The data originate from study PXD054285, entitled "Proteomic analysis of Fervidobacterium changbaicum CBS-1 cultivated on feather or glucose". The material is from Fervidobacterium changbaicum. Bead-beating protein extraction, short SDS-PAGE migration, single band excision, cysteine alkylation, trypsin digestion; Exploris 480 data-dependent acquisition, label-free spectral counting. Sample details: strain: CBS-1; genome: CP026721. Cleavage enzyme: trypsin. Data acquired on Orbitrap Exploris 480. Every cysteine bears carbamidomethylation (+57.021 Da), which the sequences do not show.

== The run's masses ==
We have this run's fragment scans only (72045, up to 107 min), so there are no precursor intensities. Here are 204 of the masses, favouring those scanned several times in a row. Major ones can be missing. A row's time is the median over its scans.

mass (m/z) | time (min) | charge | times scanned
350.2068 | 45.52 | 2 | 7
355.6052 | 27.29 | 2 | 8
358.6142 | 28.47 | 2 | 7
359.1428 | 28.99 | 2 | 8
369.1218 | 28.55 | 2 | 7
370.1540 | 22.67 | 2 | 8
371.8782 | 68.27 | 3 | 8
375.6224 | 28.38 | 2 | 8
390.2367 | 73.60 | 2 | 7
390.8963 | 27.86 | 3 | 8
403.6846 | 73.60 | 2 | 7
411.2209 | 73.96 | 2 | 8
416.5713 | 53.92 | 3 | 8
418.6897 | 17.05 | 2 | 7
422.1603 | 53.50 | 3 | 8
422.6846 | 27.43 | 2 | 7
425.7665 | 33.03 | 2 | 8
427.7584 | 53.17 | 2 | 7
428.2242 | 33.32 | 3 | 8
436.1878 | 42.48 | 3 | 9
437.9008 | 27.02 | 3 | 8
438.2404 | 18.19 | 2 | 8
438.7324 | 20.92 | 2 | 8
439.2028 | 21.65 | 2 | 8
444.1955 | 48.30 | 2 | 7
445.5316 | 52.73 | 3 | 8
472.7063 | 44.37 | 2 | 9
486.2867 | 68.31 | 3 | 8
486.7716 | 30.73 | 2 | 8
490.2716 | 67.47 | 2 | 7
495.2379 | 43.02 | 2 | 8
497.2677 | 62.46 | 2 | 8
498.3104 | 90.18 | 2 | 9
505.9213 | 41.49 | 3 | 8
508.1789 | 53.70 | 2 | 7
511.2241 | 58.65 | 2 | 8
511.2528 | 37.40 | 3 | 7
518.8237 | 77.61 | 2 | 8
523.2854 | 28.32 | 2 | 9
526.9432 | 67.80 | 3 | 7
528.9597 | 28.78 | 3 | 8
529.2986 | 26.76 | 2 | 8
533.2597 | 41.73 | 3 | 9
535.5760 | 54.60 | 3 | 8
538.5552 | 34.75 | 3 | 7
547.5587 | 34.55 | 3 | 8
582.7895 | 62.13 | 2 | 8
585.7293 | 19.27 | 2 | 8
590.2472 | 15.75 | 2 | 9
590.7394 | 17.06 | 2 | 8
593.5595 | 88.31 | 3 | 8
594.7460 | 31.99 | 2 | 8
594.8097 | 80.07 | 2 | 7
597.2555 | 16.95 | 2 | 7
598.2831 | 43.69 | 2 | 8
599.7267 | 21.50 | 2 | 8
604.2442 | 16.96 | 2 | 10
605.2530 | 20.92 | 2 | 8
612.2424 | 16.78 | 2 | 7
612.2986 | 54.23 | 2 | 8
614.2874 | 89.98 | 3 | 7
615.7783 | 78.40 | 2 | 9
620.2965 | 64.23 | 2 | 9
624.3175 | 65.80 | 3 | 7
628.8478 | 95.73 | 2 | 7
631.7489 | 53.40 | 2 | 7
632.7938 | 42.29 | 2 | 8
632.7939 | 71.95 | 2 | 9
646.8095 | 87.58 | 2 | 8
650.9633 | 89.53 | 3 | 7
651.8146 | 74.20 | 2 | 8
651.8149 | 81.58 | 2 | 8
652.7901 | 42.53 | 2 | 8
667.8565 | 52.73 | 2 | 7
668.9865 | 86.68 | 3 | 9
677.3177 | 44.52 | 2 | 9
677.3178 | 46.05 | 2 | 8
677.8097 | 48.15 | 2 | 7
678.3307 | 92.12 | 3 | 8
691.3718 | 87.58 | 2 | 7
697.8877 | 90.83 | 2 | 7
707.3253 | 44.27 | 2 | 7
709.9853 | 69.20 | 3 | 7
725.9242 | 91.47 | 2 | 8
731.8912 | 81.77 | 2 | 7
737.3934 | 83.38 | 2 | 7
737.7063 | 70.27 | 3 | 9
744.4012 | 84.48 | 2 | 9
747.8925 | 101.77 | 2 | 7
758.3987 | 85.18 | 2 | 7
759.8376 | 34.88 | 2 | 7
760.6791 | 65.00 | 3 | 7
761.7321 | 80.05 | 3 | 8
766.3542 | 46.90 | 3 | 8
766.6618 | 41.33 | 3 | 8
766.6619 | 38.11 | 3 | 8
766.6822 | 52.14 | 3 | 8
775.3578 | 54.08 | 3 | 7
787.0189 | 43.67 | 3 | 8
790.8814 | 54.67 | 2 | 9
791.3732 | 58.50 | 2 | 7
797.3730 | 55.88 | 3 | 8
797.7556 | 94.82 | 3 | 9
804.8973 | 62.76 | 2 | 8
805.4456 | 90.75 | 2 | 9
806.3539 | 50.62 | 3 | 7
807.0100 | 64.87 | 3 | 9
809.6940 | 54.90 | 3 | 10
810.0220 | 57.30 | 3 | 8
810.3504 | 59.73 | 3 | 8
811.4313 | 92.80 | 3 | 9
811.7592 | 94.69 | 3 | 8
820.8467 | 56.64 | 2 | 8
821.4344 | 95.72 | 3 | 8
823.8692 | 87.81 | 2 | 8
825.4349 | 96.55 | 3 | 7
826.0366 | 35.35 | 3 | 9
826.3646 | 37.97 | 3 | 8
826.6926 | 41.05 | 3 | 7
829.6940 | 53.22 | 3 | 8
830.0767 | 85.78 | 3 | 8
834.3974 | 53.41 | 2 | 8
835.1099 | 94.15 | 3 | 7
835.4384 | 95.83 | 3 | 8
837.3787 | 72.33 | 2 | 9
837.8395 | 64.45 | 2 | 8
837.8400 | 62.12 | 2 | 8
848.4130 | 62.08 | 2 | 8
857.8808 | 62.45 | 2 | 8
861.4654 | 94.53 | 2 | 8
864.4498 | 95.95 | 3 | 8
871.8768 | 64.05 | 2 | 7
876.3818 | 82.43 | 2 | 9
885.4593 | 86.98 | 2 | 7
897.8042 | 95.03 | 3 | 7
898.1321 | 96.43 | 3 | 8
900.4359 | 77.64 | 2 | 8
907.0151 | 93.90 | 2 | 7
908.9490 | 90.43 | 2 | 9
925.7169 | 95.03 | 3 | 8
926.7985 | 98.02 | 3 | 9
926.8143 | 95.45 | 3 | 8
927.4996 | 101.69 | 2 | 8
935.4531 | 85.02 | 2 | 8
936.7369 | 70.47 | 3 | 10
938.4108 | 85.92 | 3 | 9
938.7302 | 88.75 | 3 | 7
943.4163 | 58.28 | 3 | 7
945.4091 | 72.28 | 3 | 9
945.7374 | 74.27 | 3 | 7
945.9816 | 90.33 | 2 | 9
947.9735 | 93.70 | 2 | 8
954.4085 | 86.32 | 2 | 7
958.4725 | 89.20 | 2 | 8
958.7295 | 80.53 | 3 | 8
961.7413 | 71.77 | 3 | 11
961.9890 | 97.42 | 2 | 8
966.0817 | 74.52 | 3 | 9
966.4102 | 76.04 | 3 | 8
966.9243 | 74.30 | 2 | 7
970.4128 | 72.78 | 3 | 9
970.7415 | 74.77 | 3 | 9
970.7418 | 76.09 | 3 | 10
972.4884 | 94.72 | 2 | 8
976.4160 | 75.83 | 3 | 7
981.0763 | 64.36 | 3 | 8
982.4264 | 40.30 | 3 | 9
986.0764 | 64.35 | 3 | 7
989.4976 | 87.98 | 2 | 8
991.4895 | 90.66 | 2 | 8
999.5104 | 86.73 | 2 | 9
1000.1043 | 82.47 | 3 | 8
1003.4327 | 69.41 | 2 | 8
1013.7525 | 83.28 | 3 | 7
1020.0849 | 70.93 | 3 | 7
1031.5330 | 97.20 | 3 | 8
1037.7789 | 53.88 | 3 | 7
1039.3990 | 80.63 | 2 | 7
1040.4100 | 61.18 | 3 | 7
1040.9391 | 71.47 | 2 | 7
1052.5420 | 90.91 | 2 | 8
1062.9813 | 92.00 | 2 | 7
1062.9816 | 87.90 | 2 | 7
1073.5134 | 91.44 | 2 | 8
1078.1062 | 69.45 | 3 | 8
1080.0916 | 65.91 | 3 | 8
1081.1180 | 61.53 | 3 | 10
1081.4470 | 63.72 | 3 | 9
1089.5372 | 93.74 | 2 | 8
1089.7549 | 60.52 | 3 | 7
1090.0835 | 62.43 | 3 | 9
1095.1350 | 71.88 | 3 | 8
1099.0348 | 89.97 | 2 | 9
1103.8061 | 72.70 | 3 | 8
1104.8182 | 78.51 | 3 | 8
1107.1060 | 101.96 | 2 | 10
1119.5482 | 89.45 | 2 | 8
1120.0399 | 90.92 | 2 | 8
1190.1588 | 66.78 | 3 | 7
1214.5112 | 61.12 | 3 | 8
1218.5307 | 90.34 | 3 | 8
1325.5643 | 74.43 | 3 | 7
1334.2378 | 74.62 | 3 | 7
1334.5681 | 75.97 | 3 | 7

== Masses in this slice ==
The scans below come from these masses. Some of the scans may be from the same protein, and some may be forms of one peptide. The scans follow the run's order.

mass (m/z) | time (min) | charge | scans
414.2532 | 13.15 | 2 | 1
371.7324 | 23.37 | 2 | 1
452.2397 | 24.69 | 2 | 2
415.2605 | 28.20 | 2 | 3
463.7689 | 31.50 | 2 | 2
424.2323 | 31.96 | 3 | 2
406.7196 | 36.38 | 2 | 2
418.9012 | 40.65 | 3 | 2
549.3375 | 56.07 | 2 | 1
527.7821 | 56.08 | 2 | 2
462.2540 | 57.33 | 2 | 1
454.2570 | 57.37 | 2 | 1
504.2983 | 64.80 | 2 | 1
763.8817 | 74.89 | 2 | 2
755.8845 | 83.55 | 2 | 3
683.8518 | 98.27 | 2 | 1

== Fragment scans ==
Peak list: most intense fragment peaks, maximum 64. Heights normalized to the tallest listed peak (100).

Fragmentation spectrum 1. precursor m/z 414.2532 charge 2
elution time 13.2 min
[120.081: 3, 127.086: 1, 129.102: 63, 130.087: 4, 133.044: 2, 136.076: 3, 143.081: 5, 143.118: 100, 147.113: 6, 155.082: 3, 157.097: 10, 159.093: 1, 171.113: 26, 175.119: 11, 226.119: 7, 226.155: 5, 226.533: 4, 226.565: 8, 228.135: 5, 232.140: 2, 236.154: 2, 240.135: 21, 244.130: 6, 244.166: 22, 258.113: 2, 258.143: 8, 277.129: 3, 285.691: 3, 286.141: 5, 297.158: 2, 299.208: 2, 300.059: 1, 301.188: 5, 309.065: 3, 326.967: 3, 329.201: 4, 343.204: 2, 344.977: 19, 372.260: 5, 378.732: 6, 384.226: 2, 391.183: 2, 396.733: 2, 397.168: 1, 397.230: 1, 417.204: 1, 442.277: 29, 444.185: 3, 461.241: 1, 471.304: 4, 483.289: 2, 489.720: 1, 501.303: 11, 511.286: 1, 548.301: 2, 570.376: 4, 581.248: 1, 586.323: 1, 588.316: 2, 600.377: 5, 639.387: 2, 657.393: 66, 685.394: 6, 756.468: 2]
Peak annotations:
* 143.118 = a2
* 657.393 = y6
* 129.102 = y1-H2O
* 171.113 = b2
* 244.166 = y2
* 240.135 = internal EK-H2O
* 501.303 = y4
* 157.097 = internal VG
* 258.143 = internal EK
* 378.732 = y7++
* 147.113 = y1
* 372.260 = y3
* 228.135 = b3
* 600.377 = y5
* 226.155 = y2-H2O
* 286.141 = internal GVE
* 130.087 = y1-NH3
* 329.201 = y6++
* 756.468 = y7
* 483.289 = y4-H2O
* 639.387 = y6-H2O
What it could be:
1) AVGVEKPK	high, 99%

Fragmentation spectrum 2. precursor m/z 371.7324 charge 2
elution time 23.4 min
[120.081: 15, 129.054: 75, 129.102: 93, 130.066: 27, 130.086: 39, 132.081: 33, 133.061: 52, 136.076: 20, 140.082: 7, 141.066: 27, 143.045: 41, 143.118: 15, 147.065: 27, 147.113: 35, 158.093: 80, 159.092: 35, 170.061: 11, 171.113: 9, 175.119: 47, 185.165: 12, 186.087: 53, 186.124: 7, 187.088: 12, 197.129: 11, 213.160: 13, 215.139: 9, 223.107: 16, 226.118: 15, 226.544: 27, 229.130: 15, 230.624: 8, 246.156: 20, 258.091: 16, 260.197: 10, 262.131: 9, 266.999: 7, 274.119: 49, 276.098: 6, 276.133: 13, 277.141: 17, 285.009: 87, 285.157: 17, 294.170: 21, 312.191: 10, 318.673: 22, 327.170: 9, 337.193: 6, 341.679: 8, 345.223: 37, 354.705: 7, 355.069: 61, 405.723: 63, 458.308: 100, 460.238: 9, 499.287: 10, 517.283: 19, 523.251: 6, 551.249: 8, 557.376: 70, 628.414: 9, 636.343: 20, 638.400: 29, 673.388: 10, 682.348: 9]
Peak annotations:
* 458.308 = y4
* 158.093 = a2
* 557.376 = y5
* 186.087 = b2
* 175.119 = y1
* 345.223 = y3
* 246.156 = y2
* 285.157 = b3
* 229.130 = y2-NH3
* 187.088 = b2 isotope
* 628.414 = y6
What it could be:
1) NAVLVAR	high, 99%

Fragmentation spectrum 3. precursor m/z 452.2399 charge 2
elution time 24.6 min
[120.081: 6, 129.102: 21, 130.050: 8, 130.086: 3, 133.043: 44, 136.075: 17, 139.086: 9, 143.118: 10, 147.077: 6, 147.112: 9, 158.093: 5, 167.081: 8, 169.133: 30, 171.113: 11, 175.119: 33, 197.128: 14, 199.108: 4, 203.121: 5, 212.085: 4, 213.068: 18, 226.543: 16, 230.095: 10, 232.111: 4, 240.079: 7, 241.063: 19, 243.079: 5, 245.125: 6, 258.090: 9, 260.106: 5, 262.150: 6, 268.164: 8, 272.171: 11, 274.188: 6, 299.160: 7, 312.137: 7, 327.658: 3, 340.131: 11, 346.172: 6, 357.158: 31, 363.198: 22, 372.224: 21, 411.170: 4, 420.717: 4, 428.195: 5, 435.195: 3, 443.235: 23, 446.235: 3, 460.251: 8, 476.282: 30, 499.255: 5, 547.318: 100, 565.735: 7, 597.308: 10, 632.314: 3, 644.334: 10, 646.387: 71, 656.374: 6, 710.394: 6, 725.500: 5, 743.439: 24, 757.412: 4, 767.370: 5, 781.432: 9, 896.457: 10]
Peak annotations:
* 547.318 = y5
* 646.387 = y6
* 133.043 = a1
* 175.119 = y1
* 357.158 = b3
* 169.133 = internal PV-CO
* 476.282 = y4
* 743.439 = y7
* 443.235 = parent-H2O++
* 363.198 = y3
* 372.224 = y7++
* 197.128 = internal PV
* 171.113 = internal VA
* 143.118 = internal VA-CO
* 230.095 = a2
* 258.090 = b2
* 268.164 = internal PVA
* 240.079 = b2-H2O
* 245.125 = y2-NH3
* 346.172 = y3-NH3
* 262.150 = y2
* 158.093 = y1-NH3
* 428.195 = b4
What it could be:
1) CPVALTSR	high, 99%
Probably mixed in: VCPTNAIHGEVR/3 at m/z 451.56, with b2 260.106, y2 274.188, y4 460.251, y5 597.308, y6 710.394, y7 781.432

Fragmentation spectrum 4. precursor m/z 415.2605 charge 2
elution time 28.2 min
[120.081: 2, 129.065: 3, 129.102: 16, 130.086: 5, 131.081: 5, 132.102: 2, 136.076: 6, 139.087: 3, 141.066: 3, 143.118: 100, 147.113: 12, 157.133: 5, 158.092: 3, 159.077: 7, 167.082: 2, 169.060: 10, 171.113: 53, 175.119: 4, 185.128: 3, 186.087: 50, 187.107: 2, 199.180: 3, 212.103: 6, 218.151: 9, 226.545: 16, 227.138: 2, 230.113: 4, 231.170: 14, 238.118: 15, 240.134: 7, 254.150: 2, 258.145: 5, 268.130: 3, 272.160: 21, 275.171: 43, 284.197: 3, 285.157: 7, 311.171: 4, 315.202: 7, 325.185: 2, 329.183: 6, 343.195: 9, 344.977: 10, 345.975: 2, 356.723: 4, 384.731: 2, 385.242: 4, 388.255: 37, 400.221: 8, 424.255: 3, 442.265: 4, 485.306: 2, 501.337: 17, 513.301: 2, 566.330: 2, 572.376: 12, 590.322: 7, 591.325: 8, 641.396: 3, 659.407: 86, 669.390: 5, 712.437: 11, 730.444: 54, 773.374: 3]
Peak annotations:
* 143.118 = a2
* 659.407 = y7
* 730.444 = y8
* 171.113 = b2
* 275.171 = y3
* 388.255 = y4
* 272.160 = internal SAI
* 501.337 = y5
* 129.102 = y1-H2O
* 572.376 = y6
* 147.113 = y1
* 712.437 = y8-H2O
* 343.195 = internal ASAI
* 218.151 = y2
* 240.134 = b3-H2O
* 159.077 = internal AS
* 212.103 = internal ASA-H2O
* 329.183 = b4
* 157.133 = internal AI-CO
* 131.081 = internal AS-CO
* 130.086 = y1-NH3
* 258.145 = b3
* 311.171 = b4-H2O
* 356.723 = y8-H2O++
* 442.265 = b5
* 385.242 = internal SAII
* 230.113 = internal ASA
* 641.396 = y7-H2O
* 129.065 = internal GA
* 141.066 = internal AS-H2O
* 284.197 = internal IIG
* 424.255 = b5-H2O
* 185.128 = internal AI
* 254.150 = internal SAI-H2O
What it could be:
1) VASAIIGAK	high, 99%

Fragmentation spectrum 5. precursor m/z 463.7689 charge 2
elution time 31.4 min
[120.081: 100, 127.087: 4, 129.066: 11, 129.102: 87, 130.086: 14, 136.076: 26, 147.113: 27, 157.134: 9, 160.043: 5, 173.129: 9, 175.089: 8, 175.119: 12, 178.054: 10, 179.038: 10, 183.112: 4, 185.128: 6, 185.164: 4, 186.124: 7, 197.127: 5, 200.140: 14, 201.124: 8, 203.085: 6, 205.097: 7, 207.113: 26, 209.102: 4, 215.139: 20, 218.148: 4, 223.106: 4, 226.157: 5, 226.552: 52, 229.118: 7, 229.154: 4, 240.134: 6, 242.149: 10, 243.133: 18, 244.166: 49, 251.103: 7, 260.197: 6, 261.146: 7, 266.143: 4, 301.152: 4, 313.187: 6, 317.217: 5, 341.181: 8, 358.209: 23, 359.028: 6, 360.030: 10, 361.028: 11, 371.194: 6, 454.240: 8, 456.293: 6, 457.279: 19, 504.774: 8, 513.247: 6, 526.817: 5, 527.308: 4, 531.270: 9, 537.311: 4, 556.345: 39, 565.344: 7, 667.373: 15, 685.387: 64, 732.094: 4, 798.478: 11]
Peak annotations:
* 129.102 = y1-H2O
* 685.387 = y6
* 244.166 = y2
* 556.345 = y5
* 147.113 = y1
* 358.209 = y3
* 457.279 = y4
* 667.373 = y6-H2O
* 130.086 = y1-NH3
* 129.066 = b2
* 798.478 = y7
* 242.149 = b3
* 341.181 = y3-NH3
* 371.194 = b4
* 313.187 = internal VVN
* 226.157 = y2-H2O
What it could be:
1) GAIEVVNPK	high, 99%

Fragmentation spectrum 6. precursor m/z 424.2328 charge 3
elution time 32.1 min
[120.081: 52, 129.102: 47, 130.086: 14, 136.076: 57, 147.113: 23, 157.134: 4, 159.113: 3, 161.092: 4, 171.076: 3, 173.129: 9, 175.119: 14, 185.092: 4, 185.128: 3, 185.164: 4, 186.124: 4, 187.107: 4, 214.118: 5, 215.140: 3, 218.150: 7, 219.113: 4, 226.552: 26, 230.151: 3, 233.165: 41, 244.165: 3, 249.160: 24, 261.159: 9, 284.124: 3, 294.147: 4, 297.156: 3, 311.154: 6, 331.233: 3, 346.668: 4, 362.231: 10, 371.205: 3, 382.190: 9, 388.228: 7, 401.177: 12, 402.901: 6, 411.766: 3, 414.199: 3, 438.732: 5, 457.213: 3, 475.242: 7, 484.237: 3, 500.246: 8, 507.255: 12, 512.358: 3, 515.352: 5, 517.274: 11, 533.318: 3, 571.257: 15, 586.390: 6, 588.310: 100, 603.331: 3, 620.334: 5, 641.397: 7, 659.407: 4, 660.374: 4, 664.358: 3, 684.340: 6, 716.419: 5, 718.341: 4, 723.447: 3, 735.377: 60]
Peak annotations:
* 129.102 = y1-H2O
* 147.113 = y1
* 130.086 = y1-NH3
* 362.231 = y7++
* 218.150 = y2
* 402.901 = parent-CH4SO+++
* 586.390 = y6
* 515.352 = y5
* 331.233 = y3
* 723.447 = y7
* 411.766 = y8++
* 284.124 = b3-CH4SO
* 484.237 = b5-CH4SO
What it could be:
1) M[Oxidation]EATVHAALLAK	fairly high, 90%

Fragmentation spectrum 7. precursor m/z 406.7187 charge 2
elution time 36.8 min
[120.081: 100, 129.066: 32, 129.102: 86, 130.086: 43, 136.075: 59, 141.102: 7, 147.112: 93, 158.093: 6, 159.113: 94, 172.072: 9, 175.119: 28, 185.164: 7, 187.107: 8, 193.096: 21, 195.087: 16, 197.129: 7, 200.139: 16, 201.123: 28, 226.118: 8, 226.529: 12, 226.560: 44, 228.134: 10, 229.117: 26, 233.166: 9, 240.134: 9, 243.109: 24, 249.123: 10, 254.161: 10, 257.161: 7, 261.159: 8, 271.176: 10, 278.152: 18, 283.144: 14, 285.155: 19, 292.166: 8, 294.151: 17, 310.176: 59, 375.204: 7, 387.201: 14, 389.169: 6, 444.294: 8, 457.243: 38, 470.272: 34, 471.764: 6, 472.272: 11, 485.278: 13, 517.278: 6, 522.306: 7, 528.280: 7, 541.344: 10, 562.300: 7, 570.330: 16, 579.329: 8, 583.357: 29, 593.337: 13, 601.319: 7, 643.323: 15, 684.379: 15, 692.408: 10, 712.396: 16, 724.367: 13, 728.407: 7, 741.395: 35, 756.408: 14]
Peak annotations:
* 120.081 = imm F
* 147.112 = y1
* 129.102 = y1-H2O
* 310.176 = y2
* 136.075 = imm Y
* 130.086 = y1-NH3
* 457.243 = y3
* 741.395 = y6
* 129.066 = b2
* 243.109 = b3
* 285.155 = internal GNI
* 570.330 = y4
* 684.379 = y5
* 724.367 = y6-NH3
* 292.166 = y2-H2O
* 375.204 = internal NIF
What it could be:
1) AGNIFYK	high, 99%

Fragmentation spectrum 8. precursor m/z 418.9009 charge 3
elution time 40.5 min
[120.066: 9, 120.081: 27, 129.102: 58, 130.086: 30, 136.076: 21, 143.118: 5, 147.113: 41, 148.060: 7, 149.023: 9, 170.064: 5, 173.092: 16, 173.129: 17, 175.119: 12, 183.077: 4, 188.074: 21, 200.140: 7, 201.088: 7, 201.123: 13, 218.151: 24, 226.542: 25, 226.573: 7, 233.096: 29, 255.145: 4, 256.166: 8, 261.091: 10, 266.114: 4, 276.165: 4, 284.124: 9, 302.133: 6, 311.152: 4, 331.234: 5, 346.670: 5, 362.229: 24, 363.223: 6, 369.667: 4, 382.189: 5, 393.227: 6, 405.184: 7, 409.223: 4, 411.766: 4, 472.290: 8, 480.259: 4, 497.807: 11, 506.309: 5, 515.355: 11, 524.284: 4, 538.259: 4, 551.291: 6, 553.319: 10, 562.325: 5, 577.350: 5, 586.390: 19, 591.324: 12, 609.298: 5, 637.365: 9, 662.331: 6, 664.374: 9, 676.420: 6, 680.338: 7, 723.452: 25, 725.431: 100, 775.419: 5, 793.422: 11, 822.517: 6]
Relative to scan 6, the neutral mass is about 16.00 Da lighter. The peaks in common include that scan's y1, y2, y3, y5, y6, y7, y7++ and y8++.
Peak annotations:
* 129.102 = y1-H2O
* 147.113 = y1
* 130.086 = y1-NH3
* 233.096 = a2
* 723.452 = y7
* 218.151 = y2
* 362.229 = y7++
* 586.390 = y6
* 201.123 = y2-NH3
* 497.807 = y10++
* 515.355 = y5
* 261.091 = b2
* 553.319 = y11-H2O++
* 284.124 = internal EAT-H2O
* 256.166 = internal AAL
* 200.140 = y2-H2O
* 393.227 = internal HAAL
* 822.517 = y8
* 302.133 = internal EAT
* 331.234 = y3
* 562.325 = y11++
* 409.223 = internal ATVH
* 411.766 = y8++
What it could be:
1) MEATVHAALLAK	high, 99%

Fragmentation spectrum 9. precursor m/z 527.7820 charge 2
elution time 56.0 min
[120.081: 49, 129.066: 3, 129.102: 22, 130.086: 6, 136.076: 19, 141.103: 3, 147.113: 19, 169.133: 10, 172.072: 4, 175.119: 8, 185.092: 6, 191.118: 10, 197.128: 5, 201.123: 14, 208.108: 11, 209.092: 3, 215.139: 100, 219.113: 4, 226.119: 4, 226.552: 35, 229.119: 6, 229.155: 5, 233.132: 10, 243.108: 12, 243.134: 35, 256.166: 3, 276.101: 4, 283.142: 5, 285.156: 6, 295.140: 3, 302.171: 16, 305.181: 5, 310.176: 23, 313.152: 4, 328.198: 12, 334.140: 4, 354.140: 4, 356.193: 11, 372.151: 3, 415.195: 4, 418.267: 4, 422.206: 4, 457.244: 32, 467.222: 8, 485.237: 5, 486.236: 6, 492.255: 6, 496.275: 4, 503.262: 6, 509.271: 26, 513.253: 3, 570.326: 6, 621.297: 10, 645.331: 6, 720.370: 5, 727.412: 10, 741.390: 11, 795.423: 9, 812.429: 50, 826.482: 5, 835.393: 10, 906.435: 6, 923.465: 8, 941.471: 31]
Against scan 7, the neutral mass is about 242.13 Da heavier. Shared peaks include scan 7's y1, y2, y3, y4 and y6. Moved by the same mass: that scan's b3 to 485.237 (b5 here).
Peak annotations:
* 215.139 = a2
* 812.429 = y7
* 120.081 = imm F
* 243.134 = b2
* 457.244 = y3
* 941.471 = y8
* 310.176 = y2
* 129.102 = y1-H2O
* 147.113 = y1
* 136.076 = imm Y
* 243.108 = internal AGN
* 356.193 = internal AGNI
* 741.390 = y6
* 923.465 = y8-H2O
* 467.222 = b5-H2O
* 285.156 = internal GNI
* 570.326 = y4
* 130.086 = y1-NH3
* 485.237 = b5
* 172.072 = internal GN
* 372.151 = internal EAGN
* 129.066 = internal AG
What it could be:
1) IEAGNIFYK	high, 99%

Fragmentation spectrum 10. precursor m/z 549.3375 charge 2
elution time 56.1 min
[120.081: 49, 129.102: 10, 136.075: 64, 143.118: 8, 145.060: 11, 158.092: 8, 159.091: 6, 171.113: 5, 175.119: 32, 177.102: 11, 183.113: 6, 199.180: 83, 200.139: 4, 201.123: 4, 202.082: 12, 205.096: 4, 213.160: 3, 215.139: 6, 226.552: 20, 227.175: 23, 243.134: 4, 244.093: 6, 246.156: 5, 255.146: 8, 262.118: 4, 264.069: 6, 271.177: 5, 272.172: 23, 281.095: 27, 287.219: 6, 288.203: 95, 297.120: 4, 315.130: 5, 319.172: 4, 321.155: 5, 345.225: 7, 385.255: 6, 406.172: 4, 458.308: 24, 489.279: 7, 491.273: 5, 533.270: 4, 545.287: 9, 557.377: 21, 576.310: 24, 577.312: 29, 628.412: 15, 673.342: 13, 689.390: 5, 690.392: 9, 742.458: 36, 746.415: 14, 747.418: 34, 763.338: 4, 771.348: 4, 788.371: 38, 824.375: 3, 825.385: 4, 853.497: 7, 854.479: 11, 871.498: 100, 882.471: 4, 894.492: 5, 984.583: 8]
Relative to scan 2, the neutral mass is about 355.21 Da heavier. Shared peaks include scan 2's y1, y2, y3, y4, y5 and y6.
Peak annotations:
* 871.498 = y8
* 199.180 = a2
* 742.458 = y7
* 175.119 = y1
* 458.308 = y4
* 227.175 = b2
* 557.377 = y5
* 628.412 = y6
* 854.479 = y8-NH3
* 984.583 = y9
* 158.092 = y1-NH3
* 345.225 = y3
* 246.156 = y2
* 315.130 = internal ENA
* 297.120 = internal ENA-H2O
What it could be:
1) LIENAVLVAR	high, 99%

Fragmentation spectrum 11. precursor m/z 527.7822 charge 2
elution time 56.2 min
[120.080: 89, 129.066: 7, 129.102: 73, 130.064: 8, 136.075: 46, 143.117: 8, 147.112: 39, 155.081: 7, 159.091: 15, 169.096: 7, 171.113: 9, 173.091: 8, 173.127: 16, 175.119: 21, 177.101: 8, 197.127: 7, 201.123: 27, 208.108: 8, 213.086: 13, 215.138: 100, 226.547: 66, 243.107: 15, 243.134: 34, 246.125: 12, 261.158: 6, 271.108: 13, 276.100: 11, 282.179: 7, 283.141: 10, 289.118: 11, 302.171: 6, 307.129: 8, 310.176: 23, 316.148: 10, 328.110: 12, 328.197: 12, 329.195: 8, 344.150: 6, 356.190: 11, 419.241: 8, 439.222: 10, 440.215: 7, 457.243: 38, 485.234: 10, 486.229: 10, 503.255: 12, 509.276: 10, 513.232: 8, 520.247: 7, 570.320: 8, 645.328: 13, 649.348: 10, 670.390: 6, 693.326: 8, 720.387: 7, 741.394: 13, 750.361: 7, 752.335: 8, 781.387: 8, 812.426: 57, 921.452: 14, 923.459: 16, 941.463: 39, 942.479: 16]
The same precursor as scan 9 and at about the same time. Shared peaks include scan 9's b5, y1, y2, y3, y4, y6, y7 and y8.
Peak annotations:
* 215.138 = a2
* 120.080 = imm F
* 129.102 = y1-H2O
* 812.426 = y7
* 136.075 = imm Y
* 941.463 = y8
* 147.112 = y1
* 457.243 = y3
* 243.134 = b2
* 310.176 = y2
* 923.459 = y8-H2O
* 243.107 = internal AGN
* 741.394 = y6
* 356.190 = internal AGNI
* 485.234 = b5
* 570.320 = y4
* 440.215 = y3-NH3
* 129.066 = internal AG
* 261.158 = internal IF
What it could be:
1) IEAGNIFYK	high, 99%

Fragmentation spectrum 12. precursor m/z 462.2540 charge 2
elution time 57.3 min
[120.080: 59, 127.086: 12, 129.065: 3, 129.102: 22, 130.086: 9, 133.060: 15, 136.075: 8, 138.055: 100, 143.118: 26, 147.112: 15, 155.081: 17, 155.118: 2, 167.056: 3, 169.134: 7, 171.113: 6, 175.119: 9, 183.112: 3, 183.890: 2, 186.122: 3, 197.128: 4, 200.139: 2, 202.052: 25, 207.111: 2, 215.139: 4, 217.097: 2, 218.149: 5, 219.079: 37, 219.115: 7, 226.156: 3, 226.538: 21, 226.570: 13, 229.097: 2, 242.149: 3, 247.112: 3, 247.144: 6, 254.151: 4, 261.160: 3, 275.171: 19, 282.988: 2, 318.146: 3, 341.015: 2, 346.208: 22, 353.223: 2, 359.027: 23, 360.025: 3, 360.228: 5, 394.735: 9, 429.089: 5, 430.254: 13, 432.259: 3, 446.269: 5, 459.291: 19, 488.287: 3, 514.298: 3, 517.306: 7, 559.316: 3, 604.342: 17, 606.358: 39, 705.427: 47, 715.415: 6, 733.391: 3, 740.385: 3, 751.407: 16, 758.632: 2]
Peak annotations:
* 120.080 = imm F
* 705.427 = y7
* 606.358 = y6
* 219.079 = b2
* 129.102 = y1-H2O
* 346.208 = y4
* 459.291 = y5
* 275.171 = y3
* 155.081 = b2-CH4SO
* 147.112 = y1
* 430.254 = parent-CH4SO++
* 130.086 = y1-NH3
* 360.228 = internal VFL
* 218.149 = y2
* 254.151 = b3-CH4SO
* 514.298 = b5-CH4SO
* 318.146 = b3
* 242.149 = internal LAG
* 200.139 = y2-H2O
What it could be:
1) AM[Oxidation]VFLAGAK	high, 99%

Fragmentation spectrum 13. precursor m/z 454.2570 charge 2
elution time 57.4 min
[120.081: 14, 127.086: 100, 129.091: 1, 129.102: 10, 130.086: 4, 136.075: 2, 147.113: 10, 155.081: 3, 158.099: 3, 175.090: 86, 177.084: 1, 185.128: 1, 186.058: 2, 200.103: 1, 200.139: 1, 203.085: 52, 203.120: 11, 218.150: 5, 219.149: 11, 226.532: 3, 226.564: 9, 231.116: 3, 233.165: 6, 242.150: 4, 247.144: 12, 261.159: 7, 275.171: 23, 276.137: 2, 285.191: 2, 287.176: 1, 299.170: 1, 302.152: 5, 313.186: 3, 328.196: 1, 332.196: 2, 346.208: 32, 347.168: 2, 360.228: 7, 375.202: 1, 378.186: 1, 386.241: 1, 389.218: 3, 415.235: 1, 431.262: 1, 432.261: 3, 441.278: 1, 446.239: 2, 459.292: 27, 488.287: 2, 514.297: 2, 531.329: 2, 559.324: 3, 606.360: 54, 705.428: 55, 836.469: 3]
Against scan 12, the neutral mass is about 15.99 Da lighter. Recurring here: that scan's y1, y2, y3, y4, y5, y6 and y7. Moved by the same mass: that scan's b2 to 203.085, b3 to 302.152.
Peak annotations:
* 175.090 = a2
* 705.428 = y7
* 606.360 = y6
* 203.085 = b2
* 346.208 = y4
* 459.292 = y5
* 275.171 = y3
* 120.081 = imm F
* 247.144 = internal VF
* 203.120 = internal MV-CO
* 219.149 = internal VF-CO
* 129.102 = y1-H2O
* 147.113 = y1
* 360.228 = internal VFL
* 261.159 = internal FL
* 233.165 = internal FL-CO
* 218.150 = y2
* 302.152 = b3
* 130.086 = y1-NH3
* 242.150 = internal LAG
* 313.186 = internal LAGA
* 836.469 = y8
* 389.218 = internal FLAG
* 231.116 = internal MV
* 332.196 = internal FLA
* 431.262 = internal VFLA
* 200.139 = y2-H2O
* 185.128 = internal LA
* 200.103 = internal AGA
* 328.196 = y4-H2O
* 378.186 = internal MVF
What it could be:
1) AMVFLAGAK	high, 99%

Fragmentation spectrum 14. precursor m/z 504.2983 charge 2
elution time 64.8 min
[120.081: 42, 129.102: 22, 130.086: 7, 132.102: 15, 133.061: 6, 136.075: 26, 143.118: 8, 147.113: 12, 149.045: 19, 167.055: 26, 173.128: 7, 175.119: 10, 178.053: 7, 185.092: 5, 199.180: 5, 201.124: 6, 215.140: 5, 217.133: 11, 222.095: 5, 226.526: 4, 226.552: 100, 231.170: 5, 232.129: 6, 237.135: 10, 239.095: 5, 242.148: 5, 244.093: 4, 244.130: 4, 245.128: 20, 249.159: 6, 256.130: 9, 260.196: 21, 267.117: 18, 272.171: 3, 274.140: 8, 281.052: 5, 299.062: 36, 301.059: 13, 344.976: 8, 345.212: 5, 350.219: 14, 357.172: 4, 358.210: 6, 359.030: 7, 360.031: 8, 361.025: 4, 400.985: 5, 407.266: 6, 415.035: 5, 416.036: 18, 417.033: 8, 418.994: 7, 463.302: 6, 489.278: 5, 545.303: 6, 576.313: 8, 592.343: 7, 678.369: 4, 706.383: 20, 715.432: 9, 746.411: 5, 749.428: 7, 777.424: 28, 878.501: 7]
Peak annotations:
* 777.424 = b7
* 706.383 = b6
* 132.102 = y1
* 350.219 = b3
* 237.135 = b2
* 592.343 = b5
* 749.428 = a7
* 463.302 = b4
* 545.303 = y5
* 231.170 = y2
What it could be:
1) VHLIENAVL	high, 99%

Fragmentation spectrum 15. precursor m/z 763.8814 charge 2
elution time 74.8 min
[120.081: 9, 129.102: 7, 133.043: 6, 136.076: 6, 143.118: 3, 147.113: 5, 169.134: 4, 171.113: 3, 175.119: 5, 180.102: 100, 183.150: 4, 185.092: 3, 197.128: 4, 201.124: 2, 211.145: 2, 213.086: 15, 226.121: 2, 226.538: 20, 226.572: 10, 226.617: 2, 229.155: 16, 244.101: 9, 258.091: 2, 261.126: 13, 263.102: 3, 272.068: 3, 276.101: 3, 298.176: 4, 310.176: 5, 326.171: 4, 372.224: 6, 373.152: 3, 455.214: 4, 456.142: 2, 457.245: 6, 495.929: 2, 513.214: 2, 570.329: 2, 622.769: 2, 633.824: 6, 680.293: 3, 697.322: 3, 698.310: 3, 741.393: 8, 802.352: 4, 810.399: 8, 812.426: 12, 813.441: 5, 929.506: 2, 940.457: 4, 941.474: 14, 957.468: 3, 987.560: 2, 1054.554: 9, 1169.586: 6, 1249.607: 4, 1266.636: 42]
Relative to scan 11, the neutral mass is about 472.20 Da heavier. The peaks in common include scan 11's y1, y2, y3, y4, y6, y7 and y8.
Peak annotations:
* 1266.636 = y11
* 941.474 = y8
* 261.126 = b2
* 812.426 = y7
* 120.081 = imm F
* 1054.554 = y9
* 741.393 = y6
* 129.102 = y1-H2O
* 136.076 = imm Y
* 457.245 = y3
* 633.824 = y11++
* 1169.586 = y10
* 310.176 = y2
* 147.113 = y1
* 197.128 = b2-CH4SO
* 326.171 = internal PDI
* 1249.607 = y11-NH3
* 455.214 = internal PDIE
* 697.322 = b6-H2O
* 570.329 = y4
What it could be:
1) IM[Oxidation]PDIEAGNIFYK	high, 99%

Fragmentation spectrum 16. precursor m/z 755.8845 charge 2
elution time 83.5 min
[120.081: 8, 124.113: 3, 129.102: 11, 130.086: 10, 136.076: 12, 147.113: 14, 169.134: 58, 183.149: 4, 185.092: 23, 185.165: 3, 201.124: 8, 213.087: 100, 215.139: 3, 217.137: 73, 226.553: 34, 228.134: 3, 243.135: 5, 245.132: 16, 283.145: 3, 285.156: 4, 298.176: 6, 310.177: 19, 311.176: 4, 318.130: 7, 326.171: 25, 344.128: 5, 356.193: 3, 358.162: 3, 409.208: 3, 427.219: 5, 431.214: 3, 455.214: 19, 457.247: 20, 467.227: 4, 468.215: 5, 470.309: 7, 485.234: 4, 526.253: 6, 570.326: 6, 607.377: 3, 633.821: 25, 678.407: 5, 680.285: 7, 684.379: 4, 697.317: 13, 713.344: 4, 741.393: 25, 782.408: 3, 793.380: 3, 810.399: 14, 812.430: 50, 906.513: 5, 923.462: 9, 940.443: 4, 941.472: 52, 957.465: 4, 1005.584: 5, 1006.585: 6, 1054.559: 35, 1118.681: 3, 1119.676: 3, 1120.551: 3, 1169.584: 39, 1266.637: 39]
Relative to scan 15, this peptide measures about 15.99 Da lighter. Recurring here: scan 15's y4, y6, y7, y8, y9, y10, y11 and y11++. Moved by the same mass: that scan's b2 to 245.132.
Peak annotations:
* 213.087 = internal PD
* 217.137 = a2
* 941.472 = y8
* 812.430 = y7
* 1266.637 = y11
* 1169.584 = y10
* 1054.559 = y9
* 633.821 = y11++
* 326.171 = internal PDI
* 741.393 = y6
* 185.092 = internal PD-CO
* 457.247 = y3
* 310.177 = y2
* 455.214 = internal PDIE
* 245.132 = b2
* 147.113 = y1
* 136.076 = imm Y
* 129.102 = y1-H2O
* 130.086 = y1-NH3
* 923.462 = y8-H2O
* 120.081 = imm F
* 526.253 = internal PDIEA
* 570.326 = y4
* 243.135 = internal IE
* 344.128 = internal MPD
* 285.156 = internal GNI
* 228.134 = internal NI
* 358.162 = internal DIE
* 215.139 = internal IE-CO
* 356.193 = internal AGNI
What it could be:
1) IMPDIEAGNIFYK	high, 99%

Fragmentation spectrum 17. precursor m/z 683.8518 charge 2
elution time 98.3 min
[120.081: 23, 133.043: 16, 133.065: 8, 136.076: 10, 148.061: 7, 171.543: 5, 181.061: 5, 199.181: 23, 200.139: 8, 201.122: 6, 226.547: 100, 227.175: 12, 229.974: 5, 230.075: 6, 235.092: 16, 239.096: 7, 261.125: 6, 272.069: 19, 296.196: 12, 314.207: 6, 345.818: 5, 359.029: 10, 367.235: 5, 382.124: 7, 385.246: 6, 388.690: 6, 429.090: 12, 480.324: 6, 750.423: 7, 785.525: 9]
Peak annotations:
* 199.181 = a2
* 133.043 = imm C(cam)
* 235.092 = y2
* 227.175 = b2
* 296.196 = b3-H2O
* 382.124 = y3
* 148.061 = y1
* 314.207 = b3
* 385.246 = internal LSLA
* 480.324 = b5-H2O
What it could be:
1) LLSLALTCLM[Oxidation]SE	fairly high, 90%

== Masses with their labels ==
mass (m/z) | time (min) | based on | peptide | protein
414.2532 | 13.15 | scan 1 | AVGVEKPK | Phosphate butyryltransferase (A0ABX5QPS2)
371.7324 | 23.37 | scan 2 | NAVLVAR | Phosphate butyryltransferase (A0ABX5QPS2)
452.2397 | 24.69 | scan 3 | CPVALTSR | Phosphate butyryltransferase (A0ABX5QPS2)
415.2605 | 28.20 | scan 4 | VASAIIGAK | Phosphate butyryltransferase (A0ABX5QPS2)
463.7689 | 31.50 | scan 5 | GAIEVVNPK | Phosphate butyryltransferase (A0ABX5QPS2)
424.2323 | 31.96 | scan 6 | M[Oxidation]EATVHAALLAK | Phosphate butyryltransferase (A0ABX5QPS2)
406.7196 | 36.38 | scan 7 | AGNIFYK | Phosphate butyryltransferase (A0ABX5QPS2)
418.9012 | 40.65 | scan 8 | MEATVHAALLAK | Phosphate butyryltransferase (A0ABX5QPS2)
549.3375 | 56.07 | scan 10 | LIENAVLVAR | Phosphate butyryltransferase (A0ABX5QPS2)
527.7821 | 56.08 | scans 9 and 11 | IEAGNIFYK | Phosphate butyryltransferase (A0ABX5QPS2)
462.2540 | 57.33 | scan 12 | AM[Oxidation]VFLAGAK | Phosphate butyryltransferase (A0ABX5QPS2)
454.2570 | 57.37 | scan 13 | AMVFLAGAK | Phosphate butyryltransferase (A0ABX5QPS2)
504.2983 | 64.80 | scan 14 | VHLIENAVL | Phosphate butyryltransferase (A0ABX5QPS2)
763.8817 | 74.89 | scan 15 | IM[Oxidation]PDIEAGNIFYK | Phosphate butyryltransferase (A0ABX5QPS2)
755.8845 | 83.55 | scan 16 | IMPDIEAGNIFYK | Phosphate butyryltransferase (A0ABX5QPS2)
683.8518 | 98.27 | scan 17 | LLSLALTCLM[Oxidation]SE | Phosphate butyryltransferase (A0ABX5QPS2)

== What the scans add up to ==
- Scans 1, 2, 3, 4, 5, 6, 7, 8, 9, 10, 11, 12, 13, 14, 15, 16 and 17: 13 peptides of Phosphate butyryltransferase (CBS1_01035, A0ABX5QPS2). These scans cover residues 150-161, 163-170, 175-195, 239-277 and 285-296 of its 296 residues.